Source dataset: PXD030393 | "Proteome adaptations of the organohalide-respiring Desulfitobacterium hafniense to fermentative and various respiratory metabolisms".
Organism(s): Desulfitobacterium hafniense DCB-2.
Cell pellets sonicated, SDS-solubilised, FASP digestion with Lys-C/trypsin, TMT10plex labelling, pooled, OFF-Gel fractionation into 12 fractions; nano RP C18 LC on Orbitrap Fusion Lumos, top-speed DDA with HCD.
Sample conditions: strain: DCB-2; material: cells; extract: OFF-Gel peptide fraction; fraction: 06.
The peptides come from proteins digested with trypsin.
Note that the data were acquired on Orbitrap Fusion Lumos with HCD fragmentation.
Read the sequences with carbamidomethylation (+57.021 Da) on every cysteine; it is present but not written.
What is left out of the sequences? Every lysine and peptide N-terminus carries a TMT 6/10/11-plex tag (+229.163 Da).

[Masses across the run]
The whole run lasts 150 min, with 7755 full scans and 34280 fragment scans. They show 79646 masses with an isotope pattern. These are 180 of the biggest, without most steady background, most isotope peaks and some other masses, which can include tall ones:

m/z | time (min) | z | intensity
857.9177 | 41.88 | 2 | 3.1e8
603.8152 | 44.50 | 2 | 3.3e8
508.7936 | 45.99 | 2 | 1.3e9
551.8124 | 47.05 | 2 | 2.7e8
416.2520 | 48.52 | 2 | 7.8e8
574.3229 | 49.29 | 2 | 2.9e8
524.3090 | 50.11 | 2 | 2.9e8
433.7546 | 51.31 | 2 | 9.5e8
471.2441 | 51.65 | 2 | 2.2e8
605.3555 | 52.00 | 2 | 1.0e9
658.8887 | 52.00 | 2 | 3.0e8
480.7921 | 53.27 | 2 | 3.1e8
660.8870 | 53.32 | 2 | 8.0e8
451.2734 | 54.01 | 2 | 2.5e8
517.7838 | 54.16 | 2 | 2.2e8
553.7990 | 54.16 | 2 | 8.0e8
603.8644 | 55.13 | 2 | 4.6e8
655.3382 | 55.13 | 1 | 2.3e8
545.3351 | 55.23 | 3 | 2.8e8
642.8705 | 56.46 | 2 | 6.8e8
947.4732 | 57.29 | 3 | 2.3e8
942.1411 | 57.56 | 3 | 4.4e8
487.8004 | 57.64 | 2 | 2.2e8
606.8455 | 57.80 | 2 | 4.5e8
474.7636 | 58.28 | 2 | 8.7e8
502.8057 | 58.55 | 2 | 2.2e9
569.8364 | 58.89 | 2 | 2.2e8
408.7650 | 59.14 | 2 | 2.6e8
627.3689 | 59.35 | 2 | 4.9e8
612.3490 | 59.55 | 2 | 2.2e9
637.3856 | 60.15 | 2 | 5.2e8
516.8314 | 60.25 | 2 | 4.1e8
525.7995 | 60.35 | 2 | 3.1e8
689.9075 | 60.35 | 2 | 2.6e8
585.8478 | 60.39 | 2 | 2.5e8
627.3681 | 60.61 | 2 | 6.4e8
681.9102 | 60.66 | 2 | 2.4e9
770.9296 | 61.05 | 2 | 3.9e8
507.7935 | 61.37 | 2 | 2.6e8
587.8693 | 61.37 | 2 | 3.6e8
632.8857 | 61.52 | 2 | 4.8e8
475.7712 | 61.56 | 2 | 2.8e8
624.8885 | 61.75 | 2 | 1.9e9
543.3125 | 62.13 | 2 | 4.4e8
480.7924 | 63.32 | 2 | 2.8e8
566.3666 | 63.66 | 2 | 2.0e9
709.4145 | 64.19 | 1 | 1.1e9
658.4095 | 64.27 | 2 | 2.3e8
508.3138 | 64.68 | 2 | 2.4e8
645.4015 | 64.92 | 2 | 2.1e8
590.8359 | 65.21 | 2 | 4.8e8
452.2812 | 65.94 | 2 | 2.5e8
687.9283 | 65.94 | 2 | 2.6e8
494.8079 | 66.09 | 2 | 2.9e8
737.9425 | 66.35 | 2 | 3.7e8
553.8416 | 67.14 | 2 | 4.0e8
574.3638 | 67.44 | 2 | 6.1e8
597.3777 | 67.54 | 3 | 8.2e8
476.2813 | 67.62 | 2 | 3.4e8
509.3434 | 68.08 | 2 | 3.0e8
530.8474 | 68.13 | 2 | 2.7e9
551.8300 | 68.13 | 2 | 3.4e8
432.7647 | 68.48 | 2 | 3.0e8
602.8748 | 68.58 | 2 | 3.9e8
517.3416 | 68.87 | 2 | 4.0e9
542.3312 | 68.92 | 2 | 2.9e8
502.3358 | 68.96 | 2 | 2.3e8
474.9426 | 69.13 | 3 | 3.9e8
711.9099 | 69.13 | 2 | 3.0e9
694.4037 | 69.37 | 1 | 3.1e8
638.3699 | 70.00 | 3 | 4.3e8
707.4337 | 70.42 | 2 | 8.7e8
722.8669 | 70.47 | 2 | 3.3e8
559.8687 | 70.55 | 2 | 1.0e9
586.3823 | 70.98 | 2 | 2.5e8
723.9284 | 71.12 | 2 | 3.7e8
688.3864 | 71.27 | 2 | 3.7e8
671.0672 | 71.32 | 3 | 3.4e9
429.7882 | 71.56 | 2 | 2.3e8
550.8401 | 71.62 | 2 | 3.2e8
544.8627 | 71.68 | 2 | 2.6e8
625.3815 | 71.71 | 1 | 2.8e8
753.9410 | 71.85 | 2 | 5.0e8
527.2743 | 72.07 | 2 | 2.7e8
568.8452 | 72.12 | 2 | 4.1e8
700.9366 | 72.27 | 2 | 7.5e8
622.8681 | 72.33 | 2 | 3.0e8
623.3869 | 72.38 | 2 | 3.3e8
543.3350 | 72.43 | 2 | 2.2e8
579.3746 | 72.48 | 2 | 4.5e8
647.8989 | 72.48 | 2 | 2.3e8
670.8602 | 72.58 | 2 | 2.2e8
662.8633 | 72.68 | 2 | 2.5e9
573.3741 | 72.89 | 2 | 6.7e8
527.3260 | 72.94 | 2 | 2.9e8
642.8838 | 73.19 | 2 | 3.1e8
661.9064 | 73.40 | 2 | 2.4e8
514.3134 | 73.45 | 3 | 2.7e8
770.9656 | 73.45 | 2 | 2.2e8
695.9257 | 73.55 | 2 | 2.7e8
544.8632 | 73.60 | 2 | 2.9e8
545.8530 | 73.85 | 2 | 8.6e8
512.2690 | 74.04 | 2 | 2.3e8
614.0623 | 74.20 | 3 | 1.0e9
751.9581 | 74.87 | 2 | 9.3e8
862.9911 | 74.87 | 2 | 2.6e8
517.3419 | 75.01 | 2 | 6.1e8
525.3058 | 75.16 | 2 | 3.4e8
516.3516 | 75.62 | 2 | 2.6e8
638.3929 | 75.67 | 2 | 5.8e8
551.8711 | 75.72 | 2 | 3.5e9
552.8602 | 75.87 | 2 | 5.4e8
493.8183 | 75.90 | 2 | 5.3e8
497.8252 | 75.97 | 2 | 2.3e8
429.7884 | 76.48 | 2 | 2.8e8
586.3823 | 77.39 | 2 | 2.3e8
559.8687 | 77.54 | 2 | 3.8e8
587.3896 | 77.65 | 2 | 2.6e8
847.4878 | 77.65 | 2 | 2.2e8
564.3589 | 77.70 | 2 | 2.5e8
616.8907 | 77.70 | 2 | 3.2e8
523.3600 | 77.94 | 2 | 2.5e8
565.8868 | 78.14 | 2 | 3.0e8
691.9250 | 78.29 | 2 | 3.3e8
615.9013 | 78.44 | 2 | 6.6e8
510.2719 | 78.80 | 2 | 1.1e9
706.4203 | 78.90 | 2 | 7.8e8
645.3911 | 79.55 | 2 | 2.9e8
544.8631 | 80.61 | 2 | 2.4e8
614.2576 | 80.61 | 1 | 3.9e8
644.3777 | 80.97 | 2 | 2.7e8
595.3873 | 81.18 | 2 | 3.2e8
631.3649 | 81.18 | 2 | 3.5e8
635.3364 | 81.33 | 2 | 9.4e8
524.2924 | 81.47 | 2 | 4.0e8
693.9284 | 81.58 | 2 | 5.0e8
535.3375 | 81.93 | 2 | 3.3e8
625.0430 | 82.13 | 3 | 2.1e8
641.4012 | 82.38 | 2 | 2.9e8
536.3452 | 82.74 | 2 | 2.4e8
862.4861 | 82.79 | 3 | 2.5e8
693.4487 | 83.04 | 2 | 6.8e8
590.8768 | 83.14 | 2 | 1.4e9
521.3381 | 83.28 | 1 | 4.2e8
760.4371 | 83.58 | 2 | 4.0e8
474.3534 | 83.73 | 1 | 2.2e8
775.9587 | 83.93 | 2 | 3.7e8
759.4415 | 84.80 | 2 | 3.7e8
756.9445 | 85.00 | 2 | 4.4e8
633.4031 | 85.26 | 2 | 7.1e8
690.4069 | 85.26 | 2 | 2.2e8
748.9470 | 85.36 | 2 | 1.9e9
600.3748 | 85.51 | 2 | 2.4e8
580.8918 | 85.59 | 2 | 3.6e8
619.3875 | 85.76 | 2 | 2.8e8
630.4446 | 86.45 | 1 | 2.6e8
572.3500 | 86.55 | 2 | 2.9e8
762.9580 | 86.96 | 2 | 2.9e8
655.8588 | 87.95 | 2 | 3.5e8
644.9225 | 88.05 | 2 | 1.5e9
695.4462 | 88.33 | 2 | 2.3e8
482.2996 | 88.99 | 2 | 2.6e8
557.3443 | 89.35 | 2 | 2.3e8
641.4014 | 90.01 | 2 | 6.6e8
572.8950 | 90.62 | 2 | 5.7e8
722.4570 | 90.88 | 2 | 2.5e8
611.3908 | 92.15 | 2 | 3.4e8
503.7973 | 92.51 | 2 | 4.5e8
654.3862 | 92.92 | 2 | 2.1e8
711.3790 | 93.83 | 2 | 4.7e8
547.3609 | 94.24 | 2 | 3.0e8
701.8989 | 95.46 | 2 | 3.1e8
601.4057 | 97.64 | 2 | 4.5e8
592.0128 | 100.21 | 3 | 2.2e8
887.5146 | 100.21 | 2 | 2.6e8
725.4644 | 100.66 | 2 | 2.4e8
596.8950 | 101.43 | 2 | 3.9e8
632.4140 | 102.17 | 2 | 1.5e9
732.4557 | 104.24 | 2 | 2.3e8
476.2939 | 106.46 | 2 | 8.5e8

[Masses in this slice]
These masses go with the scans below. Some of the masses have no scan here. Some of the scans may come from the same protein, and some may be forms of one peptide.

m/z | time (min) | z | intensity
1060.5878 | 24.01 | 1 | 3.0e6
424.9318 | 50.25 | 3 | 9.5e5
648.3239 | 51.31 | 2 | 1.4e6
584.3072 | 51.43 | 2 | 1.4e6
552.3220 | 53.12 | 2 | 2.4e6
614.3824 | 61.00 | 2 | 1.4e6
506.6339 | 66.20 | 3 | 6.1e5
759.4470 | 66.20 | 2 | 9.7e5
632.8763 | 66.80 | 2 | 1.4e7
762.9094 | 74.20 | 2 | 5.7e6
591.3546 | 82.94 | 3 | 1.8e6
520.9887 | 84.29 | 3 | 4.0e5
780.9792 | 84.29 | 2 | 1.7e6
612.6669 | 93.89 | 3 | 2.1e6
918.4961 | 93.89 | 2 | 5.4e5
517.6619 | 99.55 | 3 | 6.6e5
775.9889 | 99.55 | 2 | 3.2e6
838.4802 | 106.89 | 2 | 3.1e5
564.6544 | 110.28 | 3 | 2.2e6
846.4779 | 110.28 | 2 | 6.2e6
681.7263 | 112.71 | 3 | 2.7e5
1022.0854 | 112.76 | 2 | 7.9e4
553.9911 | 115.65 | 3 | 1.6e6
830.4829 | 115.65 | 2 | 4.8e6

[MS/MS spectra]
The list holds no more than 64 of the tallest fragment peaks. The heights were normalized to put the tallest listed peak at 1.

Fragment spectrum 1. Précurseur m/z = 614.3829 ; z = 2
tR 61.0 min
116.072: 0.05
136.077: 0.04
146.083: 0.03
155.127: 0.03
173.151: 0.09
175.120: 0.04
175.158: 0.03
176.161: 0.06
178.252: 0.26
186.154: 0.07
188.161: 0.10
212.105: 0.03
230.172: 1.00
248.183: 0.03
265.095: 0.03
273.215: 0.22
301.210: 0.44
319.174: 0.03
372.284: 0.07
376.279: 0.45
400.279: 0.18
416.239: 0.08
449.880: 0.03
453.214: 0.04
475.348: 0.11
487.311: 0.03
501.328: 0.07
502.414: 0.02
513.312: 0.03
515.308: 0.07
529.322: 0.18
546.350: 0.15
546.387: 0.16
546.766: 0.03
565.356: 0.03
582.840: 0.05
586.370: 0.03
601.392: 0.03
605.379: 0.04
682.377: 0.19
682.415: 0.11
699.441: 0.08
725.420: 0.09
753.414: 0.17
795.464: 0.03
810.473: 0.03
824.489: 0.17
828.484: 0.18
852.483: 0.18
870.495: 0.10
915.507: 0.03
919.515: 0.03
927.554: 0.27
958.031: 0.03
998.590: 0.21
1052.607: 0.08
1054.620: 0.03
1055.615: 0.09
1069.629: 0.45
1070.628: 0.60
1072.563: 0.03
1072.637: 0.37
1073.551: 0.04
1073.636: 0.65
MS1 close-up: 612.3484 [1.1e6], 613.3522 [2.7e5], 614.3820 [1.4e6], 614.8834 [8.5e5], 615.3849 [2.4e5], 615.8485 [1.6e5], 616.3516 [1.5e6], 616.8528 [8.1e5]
Annotated peaks:
- 376.28: y1
- 475.35: y2
- 546.39: y3
- 699.44: y4
- 828.48: y5
- 927.55: y6
- 301.21: b1
- 400.28: b2
- 529.32: b3
- 682.38: b4
- 753.41: b5
- 852.48: b6
- 682.42: y4-NH3
- 810.47: y5-H2O
- 273.22: a1
- 372.28: a2
- 501.33: a3
- 725.42: a5
- 824.49: a6
- 605.38: precursor-H2O++
- 453.21: internal VEH[Oxidation]A
- 230.17: whole tag
What it could be:
- AVEH[Oxidation]AVK (confidence 0.90)

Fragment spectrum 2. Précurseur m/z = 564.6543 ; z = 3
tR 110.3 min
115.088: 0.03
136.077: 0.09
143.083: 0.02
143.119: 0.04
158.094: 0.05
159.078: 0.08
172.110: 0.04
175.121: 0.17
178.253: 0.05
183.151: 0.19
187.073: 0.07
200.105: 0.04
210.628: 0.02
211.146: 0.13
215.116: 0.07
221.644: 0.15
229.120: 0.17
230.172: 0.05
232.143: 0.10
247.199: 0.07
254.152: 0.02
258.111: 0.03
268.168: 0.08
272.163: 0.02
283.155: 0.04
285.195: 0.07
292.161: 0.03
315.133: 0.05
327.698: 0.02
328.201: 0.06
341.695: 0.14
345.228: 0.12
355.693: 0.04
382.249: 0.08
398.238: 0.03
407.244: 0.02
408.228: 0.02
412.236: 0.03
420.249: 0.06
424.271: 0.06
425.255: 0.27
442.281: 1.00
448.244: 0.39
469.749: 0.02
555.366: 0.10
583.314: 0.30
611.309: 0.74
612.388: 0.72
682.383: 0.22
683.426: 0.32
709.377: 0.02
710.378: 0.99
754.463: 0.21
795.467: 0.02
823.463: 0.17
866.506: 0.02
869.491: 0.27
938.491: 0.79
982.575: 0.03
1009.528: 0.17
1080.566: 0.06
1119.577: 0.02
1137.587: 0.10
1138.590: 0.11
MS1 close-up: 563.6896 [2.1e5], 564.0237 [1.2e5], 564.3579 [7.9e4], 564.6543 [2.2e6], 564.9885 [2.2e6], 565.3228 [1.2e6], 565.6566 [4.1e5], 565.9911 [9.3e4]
Annotated peaks:
- 175.12: y1
- 232.14: y2
- 345.23: y3
- 442.28: y4
- 221.64: y4++
- 555.37: y5
- 612.39: y6
- 683.43: y7
- 754.46: y8
- 869.49: y9
- 982.58: y10
- 448.24: b1
- 611.31: b2
- 710.38: b3
- 823.46: b4
- 938.49: b5
- 1009.53: b6
- 1080.57: b7
- 1137.59: b8
- 158.09: y1-NH3
- 215.12: y2-NH3
- 328.20: y3-NH3
- 424.27: y4-H2O
- 425.26: y4-NH3
- 1119.58: b8-H2O
- 420.25: a1
- 583.31: a2
- 682.38: a3
- 795.47: a4
- 115.09: internal AA-CO
- 143.08: internal AA
- 159.08: internal DA-CO
- 183.15: internal LP-CO
- 187.07: internal DA
- 200.11: internal AAG
- 211.15: internal LP
- 229.12: internal ID
- 258.11: internal DAA
- 268.17: internal GLP
- 315.13: internal DAAG
- 136.08: Y immonium
- 230.17: whole tag
- 1138.59: b8 isotope
What it could be:
- W[Dioxidation]YVIDAAGLPLGR (confidence 0.90)

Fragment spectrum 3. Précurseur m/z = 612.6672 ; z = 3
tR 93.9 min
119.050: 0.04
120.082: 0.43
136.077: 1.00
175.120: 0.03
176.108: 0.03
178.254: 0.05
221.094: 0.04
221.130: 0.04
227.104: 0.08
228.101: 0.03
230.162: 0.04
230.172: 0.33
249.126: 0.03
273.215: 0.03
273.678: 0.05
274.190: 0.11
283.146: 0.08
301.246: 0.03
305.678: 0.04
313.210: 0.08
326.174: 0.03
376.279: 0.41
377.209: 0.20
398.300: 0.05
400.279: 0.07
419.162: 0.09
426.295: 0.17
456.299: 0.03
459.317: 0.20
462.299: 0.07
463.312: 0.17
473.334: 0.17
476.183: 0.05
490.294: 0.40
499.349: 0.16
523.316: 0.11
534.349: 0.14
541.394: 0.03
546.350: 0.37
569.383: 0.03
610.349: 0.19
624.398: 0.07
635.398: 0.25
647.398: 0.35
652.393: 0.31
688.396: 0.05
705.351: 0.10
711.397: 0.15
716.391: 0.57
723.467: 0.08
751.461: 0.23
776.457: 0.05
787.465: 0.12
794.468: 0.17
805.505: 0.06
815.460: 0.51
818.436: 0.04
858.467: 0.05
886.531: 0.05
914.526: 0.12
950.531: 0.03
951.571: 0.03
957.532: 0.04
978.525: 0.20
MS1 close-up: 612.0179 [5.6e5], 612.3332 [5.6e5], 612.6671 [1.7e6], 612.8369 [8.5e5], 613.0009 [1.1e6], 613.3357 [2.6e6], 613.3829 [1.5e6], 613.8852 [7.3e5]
Annotated peaks:
- 376.28: y1
- 523.32: y2
- 610.35: y3
- 305.68: y3++
- 711.40: y4
- 858.47: y5
- 377.21: b1
- 490.29: b2
- 716.39: b4
- 815.46: b5
- 978.53: b6
- 459.32: y2-CH4SO
- 546.35: y3-CH4SO
- 273.68: y3-CH4SO++
- 647.40: y4-CH4SO
- 794.47: y5-CH4SO
- 957.53: y6-CH4SO
- 426.30: b2-CH4SO
- 652.39: b4-CH4SO
- 751.46: b5-CH4SO
- 914.53: b6-CH4SO
- 462.30: a2
- 688.40: a4
- 787.47: a5
- 950.53: a6
- 221.13: internal FT-CO
- 227.10: internal PE
- 249.13: internal FT
- 326.17: internal PEV
- 120.08: F immonium
- 136.08: Y immonium
- 230.17: whole tag
What it could be:
- M[Oxidation]IPEVYFTSM[Oxidation]K (confidence 0.99)

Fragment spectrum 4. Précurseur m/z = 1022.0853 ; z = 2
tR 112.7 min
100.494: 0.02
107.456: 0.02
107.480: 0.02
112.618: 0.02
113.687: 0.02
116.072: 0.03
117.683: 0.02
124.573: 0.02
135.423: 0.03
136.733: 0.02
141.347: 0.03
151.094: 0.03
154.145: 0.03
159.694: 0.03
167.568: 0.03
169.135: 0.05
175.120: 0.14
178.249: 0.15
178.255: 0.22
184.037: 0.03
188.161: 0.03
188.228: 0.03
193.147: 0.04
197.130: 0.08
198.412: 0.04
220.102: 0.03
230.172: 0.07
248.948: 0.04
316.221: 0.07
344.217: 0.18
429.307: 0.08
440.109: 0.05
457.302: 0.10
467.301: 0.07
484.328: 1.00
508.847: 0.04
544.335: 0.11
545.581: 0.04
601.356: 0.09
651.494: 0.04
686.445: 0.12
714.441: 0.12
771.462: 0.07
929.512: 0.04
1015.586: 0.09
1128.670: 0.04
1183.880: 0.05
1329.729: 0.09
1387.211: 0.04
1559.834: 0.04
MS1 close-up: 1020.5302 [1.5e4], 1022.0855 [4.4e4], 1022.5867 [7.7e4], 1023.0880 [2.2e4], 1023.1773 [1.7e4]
Annotated peaks:
- 175.12: y1
- 484.33: y4
- 1329.73: y12
- 344.22: b1
- 457.30: b2
- 544.34: b3
- 601.36: b4
- 714.44: b5
- 771.46: b6
- 1015.59: b8
- 1128.67: b9
- 1559.83: b13
- 467.30: y4-NH3
- 316.22: a1
- 429.31: a2
- 686.45: a5
- 169.14: internal PV-CO
- 197.13: internal PV
- 230.17: whole tag
What it could be:
- NLSGLGPFLQSTDPVLR (confidence 0.99)

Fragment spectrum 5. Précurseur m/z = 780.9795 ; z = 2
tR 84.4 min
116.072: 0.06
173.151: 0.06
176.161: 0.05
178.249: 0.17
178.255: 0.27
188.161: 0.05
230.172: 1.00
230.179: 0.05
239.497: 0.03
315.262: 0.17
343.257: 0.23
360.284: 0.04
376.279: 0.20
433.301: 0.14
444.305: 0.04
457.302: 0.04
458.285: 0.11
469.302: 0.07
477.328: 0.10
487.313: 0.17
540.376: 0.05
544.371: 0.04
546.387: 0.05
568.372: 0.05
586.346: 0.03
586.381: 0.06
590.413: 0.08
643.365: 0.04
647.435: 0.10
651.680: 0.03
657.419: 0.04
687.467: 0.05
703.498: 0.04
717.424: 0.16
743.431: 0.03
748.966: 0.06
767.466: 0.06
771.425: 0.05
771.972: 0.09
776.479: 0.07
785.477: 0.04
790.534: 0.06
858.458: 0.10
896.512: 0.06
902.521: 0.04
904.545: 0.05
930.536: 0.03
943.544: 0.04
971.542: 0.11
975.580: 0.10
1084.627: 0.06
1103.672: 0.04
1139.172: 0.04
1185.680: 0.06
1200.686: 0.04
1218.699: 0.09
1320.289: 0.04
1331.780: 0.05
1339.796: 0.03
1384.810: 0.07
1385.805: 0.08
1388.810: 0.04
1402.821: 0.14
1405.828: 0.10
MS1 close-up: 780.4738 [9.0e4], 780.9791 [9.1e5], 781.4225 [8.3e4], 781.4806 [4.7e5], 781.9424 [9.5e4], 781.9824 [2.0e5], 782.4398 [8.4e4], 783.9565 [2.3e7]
Annotated peaks:
- 376.28: y1
- 477.33: y2
- 590.41: y3
- 703.50: y4
- 790.53: y5
- 1103.67: y8
- 1218.70: y9
- 343.26: b1
- 458.29: b2
- 586.35: b3
- 643.37: b4
- 771.43: b5
- 858.46: b6
- 971.54: b7
- 1084.63: b8
- 1185.68: b9
- 1200.69: y9-H2O
- 315.26: a1
- 743.43: a5
- 943.54: a7
- 771.97: precursor-H2O++
- 230.17: whole tag
What it could be:
- IN[Deamidated]QGQSLLTK (confidence 0.95)

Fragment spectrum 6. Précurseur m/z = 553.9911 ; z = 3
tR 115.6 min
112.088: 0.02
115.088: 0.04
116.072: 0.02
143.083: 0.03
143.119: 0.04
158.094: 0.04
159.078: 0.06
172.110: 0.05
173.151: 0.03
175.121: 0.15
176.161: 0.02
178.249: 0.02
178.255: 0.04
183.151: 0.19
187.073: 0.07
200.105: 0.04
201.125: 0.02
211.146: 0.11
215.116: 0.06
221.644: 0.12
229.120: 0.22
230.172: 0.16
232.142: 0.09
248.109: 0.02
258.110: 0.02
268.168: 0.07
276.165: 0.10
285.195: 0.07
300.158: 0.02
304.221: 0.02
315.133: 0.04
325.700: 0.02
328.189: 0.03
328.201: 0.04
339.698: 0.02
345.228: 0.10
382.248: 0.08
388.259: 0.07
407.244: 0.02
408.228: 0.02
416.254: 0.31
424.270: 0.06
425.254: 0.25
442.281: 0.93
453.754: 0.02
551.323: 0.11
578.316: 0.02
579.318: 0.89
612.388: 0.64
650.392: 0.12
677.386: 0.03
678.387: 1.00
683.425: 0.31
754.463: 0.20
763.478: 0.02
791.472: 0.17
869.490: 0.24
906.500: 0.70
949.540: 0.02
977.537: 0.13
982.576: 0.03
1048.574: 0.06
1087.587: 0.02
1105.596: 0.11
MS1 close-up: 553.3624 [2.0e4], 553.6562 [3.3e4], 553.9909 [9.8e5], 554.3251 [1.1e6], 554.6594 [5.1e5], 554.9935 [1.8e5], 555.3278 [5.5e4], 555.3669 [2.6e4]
Against scan 2, this peptide measures about 31.99 Da lighter. The peaks in common include scan 2's y3, y4, y4++, y6, y7, y8, y9 and y10. Shifted by that mass: scan 2's b1 to 416.25, b2 to 579.32, b3 to 678.39, b4 to 791.47, b5 to 906.50.
Annotated peaks:
- 175.12: y1
- 232.14: y2
- 345.23: y3
- 442.28: y4
- 221.64: y4++
- 612.39: y6
- 683.43: y7
- 754.46: y8
- 869.49: y9
- 982.58: y10
- 416.25: b1
- 579.32: b2
- 678.39: b3
- 791.47: b4
- 906.50: b5
- 977.54: b6
- 1048.57: b7
- 1105.60: b8
- 158.09: y1-NH3
- 215.12: y2-NH3
- 328.20: y3-NH3
- 424.27: y4-H2O
- 425.25: y4-NH3
- 1087.59: b8-H2O
- 388.26: a1
- 551.32: a2
- 650.39: a3
- 763.48: a4
- 949.54: a6
- 115.09: internal AA-CO
- 143.08: internal AA
- 159.08: internal DA-CO
- 183.15: internal LP-CO
- 187.07: internal DA
- 200.11: internal AAG
- 201.13: internal ID-CO
- 211.15: internal LP
- 229.12: internal ID
- 258.11: internal DAA
- 268.17: internal GLP
- 300.16: internal IDA
- 315.13: internal DAAG
- 328.19: internal VID
- 112.09: R-NH3 immonium
- 230.17: whole tag
What it could be:
- WYVIDAAGLPLGR (confidence 0.99)

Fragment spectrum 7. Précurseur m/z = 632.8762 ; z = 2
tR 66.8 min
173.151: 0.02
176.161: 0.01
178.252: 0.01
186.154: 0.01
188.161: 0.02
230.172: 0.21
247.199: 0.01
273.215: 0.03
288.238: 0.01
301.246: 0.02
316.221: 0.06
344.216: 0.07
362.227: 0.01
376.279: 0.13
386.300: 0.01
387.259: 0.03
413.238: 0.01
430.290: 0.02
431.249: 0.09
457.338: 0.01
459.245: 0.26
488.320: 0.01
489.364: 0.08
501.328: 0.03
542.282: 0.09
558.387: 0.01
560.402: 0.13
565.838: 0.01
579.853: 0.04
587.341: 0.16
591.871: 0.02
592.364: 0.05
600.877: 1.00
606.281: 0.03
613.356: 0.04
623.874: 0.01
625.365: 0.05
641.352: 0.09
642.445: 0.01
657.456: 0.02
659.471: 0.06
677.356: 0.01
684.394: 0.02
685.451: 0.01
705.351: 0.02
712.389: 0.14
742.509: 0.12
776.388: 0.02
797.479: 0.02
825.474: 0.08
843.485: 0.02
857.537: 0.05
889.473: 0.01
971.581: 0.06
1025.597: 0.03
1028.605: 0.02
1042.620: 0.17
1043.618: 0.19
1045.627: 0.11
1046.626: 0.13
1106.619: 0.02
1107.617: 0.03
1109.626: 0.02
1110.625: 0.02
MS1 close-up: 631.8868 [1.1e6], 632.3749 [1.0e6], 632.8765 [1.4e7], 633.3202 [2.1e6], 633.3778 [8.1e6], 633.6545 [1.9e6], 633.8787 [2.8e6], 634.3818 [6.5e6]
Annotated peaks:
- 376.28: y1
- 489.36: y2
- 560.40: y3
- 659.47: y4
- 344.22: b1
- 459.25: b2
- 606.28: b3
- 705.35: b4
- 776.39: b5
- 889.47: b6
- 642.45: y4-NH3
- 742.51: y5-CH4SO
- 857.54: y6-CH4SO
- 542.28: b3-CH4SO
- 641.35: b4-CH4SO
- 712.39: b5-CH4SO
- 825.47: b6-CH4SO
- 316.22: a1
- 431.25: a2
- 677.36: a4
- 600.88: precursor-CH4SO++
- 623.87: precursor-H2O++
- 230.17: whole tag
What it could be:
- NDM[Oxidation]VALK (confidence 0.99)

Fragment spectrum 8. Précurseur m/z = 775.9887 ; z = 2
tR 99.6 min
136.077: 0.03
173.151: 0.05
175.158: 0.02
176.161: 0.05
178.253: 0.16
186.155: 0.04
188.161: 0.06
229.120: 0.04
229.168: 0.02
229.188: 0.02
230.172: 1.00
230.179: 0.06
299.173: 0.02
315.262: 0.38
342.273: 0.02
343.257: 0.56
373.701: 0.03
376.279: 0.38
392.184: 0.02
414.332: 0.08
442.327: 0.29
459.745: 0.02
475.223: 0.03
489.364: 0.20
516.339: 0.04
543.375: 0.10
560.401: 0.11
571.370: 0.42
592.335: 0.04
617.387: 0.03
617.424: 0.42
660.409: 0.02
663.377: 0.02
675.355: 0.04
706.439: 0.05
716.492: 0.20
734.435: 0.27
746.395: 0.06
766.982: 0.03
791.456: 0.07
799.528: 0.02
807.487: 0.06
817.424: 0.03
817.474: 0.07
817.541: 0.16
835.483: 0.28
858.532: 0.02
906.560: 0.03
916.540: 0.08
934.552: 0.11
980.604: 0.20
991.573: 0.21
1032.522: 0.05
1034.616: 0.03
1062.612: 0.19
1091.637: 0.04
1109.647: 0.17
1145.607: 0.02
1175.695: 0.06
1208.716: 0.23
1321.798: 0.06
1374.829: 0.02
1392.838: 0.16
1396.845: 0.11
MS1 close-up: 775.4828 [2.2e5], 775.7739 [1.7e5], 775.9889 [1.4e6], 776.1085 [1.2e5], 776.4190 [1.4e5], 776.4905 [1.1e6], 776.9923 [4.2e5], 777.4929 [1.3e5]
Annotated peaks:
- 376.28: y1
- 489.36: y2
- 560.40: y3
- 617.42: y4
- 716.49: y5
- 817.54: y6
- 980.60: y7
- 1109.65: y8
- 1208.72: y9
- 343.26: b1
- 442.33: b2
- 571.37: b3
- 734.44: b4
- 835.48: b5
- 934.55: b6
- 991.57: b7
- 1062.61: b8
- 1175.70: b9
- 799.53: y6-H2O
- 1091.64: y8-H2O
- 817.47: b5-H2O
- 916.54: b6-H2O
- 315.26: a1
- 414.33: a2
- 543.38: a3
- 706.44: a4
- 807.49: a5
- 906.56: a6
- 1034.62: a8
- 766.98: precursor-H2O++
- 229.12: internal VE
- 392.18: internal VEY
- 136.08: Y immonium
- 230.17: whole tag
What it could be:
- IVEYTVGALK (confidence 0.99)

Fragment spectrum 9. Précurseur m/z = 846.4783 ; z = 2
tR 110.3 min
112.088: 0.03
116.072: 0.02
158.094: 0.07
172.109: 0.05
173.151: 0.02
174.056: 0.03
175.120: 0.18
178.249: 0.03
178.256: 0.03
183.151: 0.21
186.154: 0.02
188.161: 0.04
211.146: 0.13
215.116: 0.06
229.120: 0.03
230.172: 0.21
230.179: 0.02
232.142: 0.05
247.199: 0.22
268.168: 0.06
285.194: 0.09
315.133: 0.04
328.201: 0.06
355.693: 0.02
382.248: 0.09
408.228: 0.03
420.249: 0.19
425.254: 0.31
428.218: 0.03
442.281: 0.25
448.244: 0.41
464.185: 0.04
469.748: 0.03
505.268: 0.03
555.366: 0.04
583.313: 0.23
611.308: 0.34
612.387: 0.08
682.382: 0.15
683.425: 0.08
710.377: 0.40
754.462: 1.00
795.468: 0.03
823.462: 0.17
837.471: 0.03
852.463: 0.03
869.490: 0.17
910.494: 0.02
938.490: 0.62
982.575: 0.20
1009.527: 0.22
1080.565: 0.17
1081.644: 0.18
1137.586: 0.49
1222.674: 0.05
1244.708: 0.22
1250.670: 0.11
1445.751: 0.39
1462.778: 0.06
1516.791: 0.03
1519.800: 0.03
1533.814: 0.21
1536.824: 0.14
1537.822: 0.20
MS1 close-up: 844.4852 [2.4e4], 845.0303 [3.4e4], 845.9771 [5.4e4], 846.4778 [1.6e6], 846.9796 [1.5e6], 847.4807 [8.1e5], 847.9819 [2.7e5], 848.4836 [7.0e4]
The same neutral mass as scan 2, in a different charge state and at about the same time. Shared peaks include that scan's y2, y4, y5, y6, y7, y8, y9 and y10.
Annotated peaks:
- 175.12: y1
- 232.14: y2
- 442.28: y4
- 555.37: y5
- 612.39: y6
- 683.43: y7
- 754.46: y8
- 869.49: y9
- 982.58: y10
- 1081.64: y11
- 1244.71: y12
- 448.24: b1
- 611.31: b2
- 710.38: b3
- 823.46: b4
- 938.49: b5
- 1009.53: b6
- 1080.57: b7
- 1137.59: b8
- 1250.67: b9
- 158.09: y1-NH3
- 215.12: y2-NH3
- 328.20: y3-NH3
- 425.25: y4-NH3
- 852.46: y9-NH3
- 420.25: a1
- 583.31: a2
- 682.38: a3
- 795.47: a4
- 910.49: a5
- 1222.67: a9
- 837.47: precursor-H2O++
- 183.15: internal LP-CO
- 211.15: internal LP
- 229.12: internal ID
- 268.17: internal GLP
- 315.13: internal DAAG
- 112.09: R-NH3 immonium
- 230.17: whole tag
What it could be:
- W[Dioxidation]YVIDAAGLPLGR (confidence 0.90)

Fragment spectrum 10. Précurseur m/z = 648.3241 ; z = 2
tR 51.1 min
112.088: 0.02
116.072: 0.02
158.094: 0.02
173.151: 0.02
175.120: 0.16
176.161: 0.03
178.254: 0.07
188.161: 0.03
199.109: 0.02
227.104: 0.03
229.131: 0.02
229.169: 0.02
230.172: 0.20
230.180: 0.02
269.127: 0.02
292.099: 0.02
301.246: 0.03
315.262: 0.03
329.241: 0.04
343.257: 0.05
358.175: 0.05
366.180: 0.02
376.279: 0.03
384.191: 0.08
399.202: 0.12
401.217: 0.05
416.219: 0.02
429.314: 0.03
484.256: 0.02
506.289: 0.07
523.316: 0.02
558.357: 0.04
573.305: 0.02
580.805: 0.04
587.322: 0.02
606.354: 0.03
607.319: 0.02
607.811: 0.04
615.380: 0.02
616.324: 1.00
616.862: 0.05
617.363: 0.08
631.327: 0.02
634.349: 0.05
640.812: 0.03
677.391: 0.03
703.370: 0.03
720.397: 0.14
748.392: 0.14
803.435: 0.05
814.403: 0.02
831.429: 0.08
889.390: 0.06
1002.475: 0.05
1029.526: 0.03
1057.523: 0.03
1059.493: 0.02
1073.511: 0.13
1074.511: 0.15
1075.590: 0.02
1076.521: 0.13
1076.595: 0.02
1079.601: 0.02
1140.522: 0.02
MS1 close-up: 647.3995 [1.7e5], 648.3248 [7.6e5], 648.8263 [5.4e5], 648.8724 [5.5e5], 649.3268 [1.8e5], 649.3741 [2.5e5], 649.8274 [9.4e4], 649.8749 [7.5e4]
Annotated peaks:
- 175.12: y1
- 401.22: y3
- 343.26: b1
- 506.29: b2
- 634.35: b3
- 748.39: b4
- 158.09: y1-NH3
- 384.19: y3-NH3
- 484.26: y4-CH4SO
- 889.39: y7-CH4SO
- 831.43: b5-CH4SO
- 1057.52: b7-CH4SO
- 315.26: a1
- 606.35: a3
- 720.40: a4
- 616.32: precursor-CH4SO++
- 199.11: internal PE-CO
- 227.10: internal PE
- 292.10: internal M[Dioxidation]Q
- 112.09: R-NH3 immonium
- 230.17: whole tag
What it could be:
- LM[Dioxidation]QNM[Oxidation]PER (confidence 0.90)

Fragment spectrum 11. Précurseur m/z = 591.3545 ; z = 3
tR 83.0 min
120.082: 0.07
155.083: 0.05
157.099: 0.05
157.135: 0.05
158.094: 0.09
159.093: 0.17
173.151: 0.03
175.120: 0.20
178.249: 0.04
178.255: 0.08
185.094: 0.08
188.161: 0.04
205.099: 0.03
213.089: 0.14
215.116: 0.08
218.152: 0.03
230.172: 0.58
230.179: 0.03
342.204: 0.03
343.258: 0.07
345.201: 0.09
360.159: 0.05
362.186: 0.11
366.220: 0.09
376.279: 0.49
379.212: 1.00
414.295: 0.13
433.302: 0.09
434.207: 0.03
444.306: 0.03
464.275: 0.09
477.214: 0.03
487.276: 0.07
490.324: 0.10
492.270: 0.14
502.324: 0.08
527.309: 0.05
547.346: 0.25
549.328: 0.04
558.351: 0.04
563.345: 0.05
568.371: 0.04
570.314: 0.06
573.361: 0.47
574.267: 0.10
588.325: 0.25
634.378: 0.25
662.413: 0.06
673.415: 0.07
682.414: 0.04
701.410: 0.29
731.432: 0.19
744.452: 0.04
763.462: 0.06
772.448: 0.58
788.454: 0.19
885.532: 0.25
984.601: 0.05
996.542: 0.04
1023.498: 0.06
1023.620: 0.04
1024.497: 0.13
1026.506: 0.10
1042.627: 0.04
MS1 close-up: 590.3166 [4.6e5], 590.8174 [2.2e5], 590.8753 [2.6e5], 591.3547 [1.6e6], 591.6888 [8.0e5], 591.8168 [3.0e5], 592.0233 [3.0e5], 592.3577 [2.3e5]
Annotated peaks:
- 376.28: y1
- 433.30: y2
- 490.32: y3
- 547.35: y4
- 634.38: y5
- 731.43: y6
- 366.22: y6++
- 788.45: y7
- 487.28: b3
- 588.33: b4
- 701.41: b5
- 772.45: b6
- 885.53: b7
- 984.60: b8
- 570.31: b4-H2O
- 1023.62: b9-H2O
- 673.42: a5
- 744.45: a6
- 230.17: whole tag
What it could be:
- AGETIALVGPSGGGK (confidence 0.99)

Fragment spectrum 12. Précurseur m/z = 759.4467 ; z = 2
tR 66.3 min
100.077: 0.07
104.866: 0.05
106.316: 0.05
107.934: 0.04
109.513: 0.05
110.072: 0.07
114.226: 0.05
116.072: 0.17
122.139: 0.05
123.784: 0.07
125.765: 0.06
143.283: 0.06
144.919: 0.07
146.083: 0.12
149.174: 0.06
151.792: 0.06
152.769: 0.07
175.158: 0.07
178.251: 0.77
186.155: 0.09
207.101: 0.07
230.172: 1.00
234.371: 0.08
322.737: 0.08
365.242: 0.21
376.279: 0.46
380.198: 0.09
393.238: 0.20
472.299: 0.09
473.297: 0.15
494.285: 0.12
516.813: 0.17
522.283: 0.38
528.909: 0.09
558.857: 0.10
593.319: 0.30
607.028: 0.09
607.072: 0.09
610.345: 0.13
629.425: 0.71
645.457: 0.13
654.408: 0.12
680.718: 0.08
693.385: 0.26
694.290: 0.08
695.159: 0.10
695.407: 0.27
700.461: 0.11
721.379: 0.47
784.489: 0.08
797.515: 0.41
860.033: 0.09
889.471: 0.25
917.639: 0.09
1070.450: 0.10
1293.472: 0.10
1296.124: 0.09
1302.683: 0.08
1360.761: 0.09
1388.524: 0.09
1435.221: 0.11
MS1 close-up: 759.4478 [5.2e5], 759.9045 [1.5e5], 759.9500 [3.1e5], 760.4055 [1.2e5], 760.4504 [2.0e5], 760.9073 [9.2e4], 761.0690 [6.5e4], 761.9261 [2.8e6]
Annotated peaks:
- 376.28: y1
- 629.43: y4
- 700.46: y5
- 797.52: y6
- 393.24: b1
- 522.28: b2
- 593.32: b3
- 721.38: b4
- 889.47: b6
- 365.24: a1
- 494.29: a2
- 693.39: a4
- 230.17: whole tag
What it could be:
- YEAQPAPGVK (confidence 0.99)

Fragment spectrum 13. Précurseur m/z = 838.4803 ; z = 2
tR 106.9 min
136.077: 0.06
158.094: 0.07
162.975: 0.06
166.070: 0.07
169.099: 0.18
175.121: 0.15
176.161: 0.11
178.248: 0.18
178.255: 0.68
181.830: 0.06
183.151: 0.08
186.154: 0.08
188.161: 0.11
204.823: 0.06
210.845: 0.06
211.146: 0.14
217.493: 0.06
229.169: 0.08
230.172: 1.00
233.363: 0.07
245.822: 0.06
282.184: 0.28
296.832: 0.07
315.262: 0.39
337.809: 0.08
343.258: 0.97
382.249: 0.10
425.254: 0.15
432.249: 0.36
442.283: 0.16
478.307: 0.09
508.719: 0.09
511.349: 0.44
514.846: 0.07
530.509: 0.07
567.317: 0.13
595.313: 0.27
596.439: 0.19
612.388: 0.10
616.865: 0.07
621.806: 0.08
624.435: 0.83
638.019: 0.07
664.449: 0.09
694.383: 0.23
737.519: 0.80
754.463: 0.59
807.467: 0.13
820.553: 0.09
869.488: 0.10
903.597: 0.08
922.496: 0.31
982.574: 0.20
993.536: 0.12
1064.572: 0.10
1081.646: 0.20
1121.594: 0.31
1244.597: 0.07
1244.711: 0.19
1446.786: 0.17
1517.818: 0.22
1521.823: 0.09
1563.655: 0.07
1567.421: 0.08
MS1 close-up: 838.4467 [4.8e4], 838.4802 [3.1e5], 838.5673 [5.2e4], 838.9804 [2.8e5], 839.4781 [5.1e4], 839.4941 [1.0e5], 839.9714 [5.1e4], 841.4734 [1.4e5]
Against scan 6, the neutral mass is about 15.99 Da heavier. Shared peaks include that scan's y1, y4, y6, y8, y9 and y10. Moved by the same mass: that scan's b1 to 432.25, b2 to 595.31, b3 to 694.38, b4 to 807.47, b5 to 922.50.
Annotated peaks:
- 175.12: y1
- 442.28: y4
- 612.39: y6
- 754.46: y8
- 869.49: y9
- 982.57: y10
- 1081.65: y11
- 1244.71: y12
- 432.25: b1
- 595.31: b2
- 694.38: b3
- 807.47: b4
- 922.50: b5
- 993.54: b6
- 1064.57: b7
- 1121.59: b8
- 158.09: y1-NH3
- 425.25: y4-NH3
- 567.32: a2
- 136.08: Y immonium
- 230.17: whole tag
What it could be:
- W[Oxidation]YVIDAAGLPLGR (confidence 0.90)

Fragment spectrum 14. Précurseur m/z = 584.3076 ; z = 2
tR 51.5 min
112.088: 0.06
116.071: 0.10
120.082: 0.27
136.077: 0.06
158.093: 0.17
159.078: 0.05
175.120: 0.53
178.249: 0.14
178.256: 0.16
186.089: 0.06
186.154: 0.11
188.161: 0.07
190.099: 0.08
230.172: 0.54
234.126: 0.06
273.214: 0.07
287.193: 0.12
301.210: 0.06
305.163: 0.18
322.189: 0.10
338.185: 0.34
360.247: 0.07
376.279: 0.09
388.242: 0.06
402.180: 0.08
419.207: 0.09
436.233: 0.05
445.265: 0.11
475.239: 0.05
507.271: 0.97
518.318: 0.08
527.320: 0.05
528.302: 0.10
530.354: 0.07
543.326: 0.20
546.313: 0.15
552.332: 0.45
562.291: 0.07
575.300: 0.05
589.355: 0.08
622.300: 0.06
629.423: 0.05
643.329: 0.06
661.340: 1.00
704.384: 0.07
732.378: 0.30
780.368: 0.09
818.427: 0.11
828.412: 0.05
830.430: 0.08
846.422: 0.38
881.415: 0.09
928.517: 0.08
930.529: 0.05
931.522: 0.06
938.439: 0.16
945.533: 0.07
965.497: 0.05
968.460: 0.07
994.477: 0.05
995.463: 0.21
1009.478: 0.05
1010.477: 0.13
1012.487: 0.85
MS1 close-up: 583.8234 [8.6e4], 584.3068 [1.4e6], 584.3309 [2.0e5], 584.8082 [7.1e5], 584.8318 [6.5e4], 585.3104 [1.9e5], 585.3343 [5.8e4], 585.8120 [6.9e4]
Annotated peaks:
- 175.12: y1
- 322.19: y2
- 436.23: y3
- 507.27: y4
- 622.30: y5
- 780.37: y7
- 881.42: y8
- 287.19: b1
- 388.24: b2
- 445.27: b3
- 546.31: b4
- 661.34: b5
- 732.38: b6
- 846.42: b7
- 158.09: y1-NH3
- 305.16: y2-NH3
- 419.21: y3-NH3
- 528.30: b4-H2O
- 643.33: b5-H2O
- 828.41: b7-H2O
- 360.25: a2
- 518.32: a4
- 704.38: a6
- 818.43: a7
- 575.30: precursor-H2O++
- 159.08: internal TG
- 186.09: internal AN
- 112.09: R-NH3 immonium
- 120.08: F immonium
- 230.17: whole tag
What it could be:
- GTGTDANFR (confidence 0.99)

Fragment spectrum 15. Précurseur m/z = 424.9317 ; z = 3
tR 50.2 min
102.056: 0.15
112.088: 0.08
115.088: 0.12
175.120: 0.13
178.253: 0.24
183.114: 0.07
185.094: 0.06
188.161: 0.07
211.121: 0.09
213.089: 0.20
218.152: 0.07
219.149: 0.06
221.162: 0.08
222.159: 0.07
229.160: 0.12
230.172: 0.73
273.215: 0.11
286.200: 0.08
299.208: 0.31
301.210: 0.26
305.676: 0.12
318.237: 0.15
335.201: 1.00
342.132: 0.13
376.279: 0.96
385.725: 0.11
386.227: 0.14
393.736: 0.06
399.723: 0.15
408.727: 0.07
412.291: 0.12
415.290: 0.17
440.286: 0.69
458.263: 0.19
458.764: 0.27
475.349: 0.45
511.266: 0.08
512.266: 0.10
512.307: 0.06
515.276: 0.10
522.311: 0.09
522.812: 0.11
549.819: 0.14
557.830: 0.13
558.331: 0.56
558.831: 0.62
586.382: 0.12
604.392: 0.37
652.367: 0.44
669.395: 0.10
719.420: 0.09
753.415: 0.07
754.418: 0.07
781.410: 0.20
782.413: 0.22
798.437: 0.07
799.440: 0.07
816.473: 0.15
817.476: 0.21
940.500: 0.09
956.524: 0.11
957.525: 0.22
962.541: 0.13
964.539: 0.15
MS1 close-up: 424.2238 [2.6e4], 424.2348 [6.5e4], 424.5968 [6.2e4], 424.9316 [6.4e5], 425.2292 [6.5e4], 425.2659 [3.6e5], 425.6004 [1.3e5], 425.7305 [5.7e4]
Annotated peaks:
- 376.28: y1
- 475.35: y2
- 604.39: y3
- 719.42: y4
- 816.47: y5
- 301.21: b1
- 229.16: b2++
- 669.40: b4
- 335.20: b4++
- 798.44: b5
- 399.72: b5++
- 586.38: y3-H2O
- 799.44: y5-NH3
- 440.29: b2-NH3
- 652.37: b4-NH3
- 781.41: b5-NH3
- 273.22: a1
- 185.09: internal PD-CO
- 213.09: internal PD
- 342.13: internal PDE
- 102.06: E immonium
- 112.09: R-NH3 immonium
- 230.17: whole tag
What it could be:
- ARPDEVK (confidence 0.99)

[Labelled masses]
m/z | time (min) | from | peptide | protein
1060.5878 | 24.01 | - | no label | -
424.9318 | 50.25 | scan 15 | ARPDEVK | Cell divisionFtsK/SpoIIIE (B8G093)
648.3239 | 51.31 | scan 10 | LM[Dioxidation]QNM[Oxidation]PER | rplM
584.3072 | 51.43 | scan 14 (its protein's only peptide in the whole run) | GTGTDANFR | Catalase (B8G267) (rests on one peptide)
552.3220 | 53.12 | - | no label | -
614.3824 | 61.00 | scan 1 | AVEH[Oxidation]AVK | rplM
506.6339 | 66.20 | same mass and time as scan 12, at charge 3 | YEAQPAPGVK | Cell divisionFtsK/SpoIIIE (B8G093)
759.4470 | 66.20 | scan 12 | YEAQPAPGVK | Cell divisionFtsK/SpoIIIE (B8G093)
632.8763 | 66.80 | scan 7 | NDM[Oxidation]VALK | 4Fe-4S ferredoxin iron-sulfur binding domain protein (B8FTM0)
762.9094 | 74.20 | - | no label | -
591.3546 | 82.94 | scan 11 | AGETIALVGPSGGGK | ABC transporter related (B8FUE1)
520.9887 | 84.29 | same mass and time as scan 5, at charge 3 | IN[Deamidated]QGQSLLTK | 4Fe-4S ferredoxin iron-sulfur binding domain protein (B8FTM0)
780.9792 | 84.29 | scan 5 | IN[Deamidated]QGQSLLTK | 4Fe-4S ferredoxin iron-sulfur binding domain protein (B8FTM0)
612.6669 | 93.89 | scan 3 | M[Oxidation]IPEVYFTSM[Oxidation]K | 4Fe-4S ferredoxin iron-sulfur binding domain protein (B8FTM0)
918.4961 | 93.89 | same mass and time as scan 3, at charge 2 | M[Oxidation]IPEVYFTSM[Oxidation]K | 4Fe-4S ferredoxin iron-sulfur binding domain protein (B8FTM0)
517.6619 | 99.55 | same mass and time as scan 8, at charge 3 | IVEYTVGALK | 4Fe-4S ferredoxin iron-sulfur binding domain protein (B8FTM0)
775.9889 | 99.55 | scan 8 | IVEYTVGALK | 4Fe-4S ferredoxin iron-sulfur binding domain protein (B8FTM0)
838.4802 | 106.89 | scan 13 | W[Oxidation]YVIDAAGLPLGR | rplM
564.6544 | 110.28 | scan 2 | W[Dioxidation]YVIDAAGLPLGR | rplM
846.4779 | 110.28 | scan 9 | W[Dioxidation]YVIDAAGLPLGR | rplM
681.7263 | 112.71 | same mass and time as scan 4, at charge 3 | NLSGLGPFLQSTDPVLR | Oligoendopeptidase, M3 family (B8FYP3)
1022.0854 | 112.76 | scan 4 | NLSGLGPFLQSTDPVLR | Oligoendopeptidase, M3 family (B8FYP3)
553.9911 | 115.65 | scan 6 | WYVIDAAGLPLGR | rplM
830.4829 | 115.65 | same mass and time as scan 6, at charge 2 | WYVIDAAGLPLGR | rplM

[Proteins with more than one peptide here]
- Scans 1, 2, 6, 9, 10 and 13: 3 peptides of Large ribosomal subunit protein uL13 (rplM, B8FW04). These scans cover residues 15-27 and 92-106 of its 143 residues.
- Scans 3, 5, 7 and 8: 4 peptides of 4Fe-4S ferredoxin iron-sulfur binding domain protein (Dhaf_4103, B8FTM0). These scans cover residues 1-21, 38-44 and 253-262 of its 367 residues.
- Scans 12 and 15: 2 peptides of Cell divisionFtsK/SpoIIIE (Dhaf_3131, B8G093). These scans cover residues 356-365 and 475-481 of its 779 residues.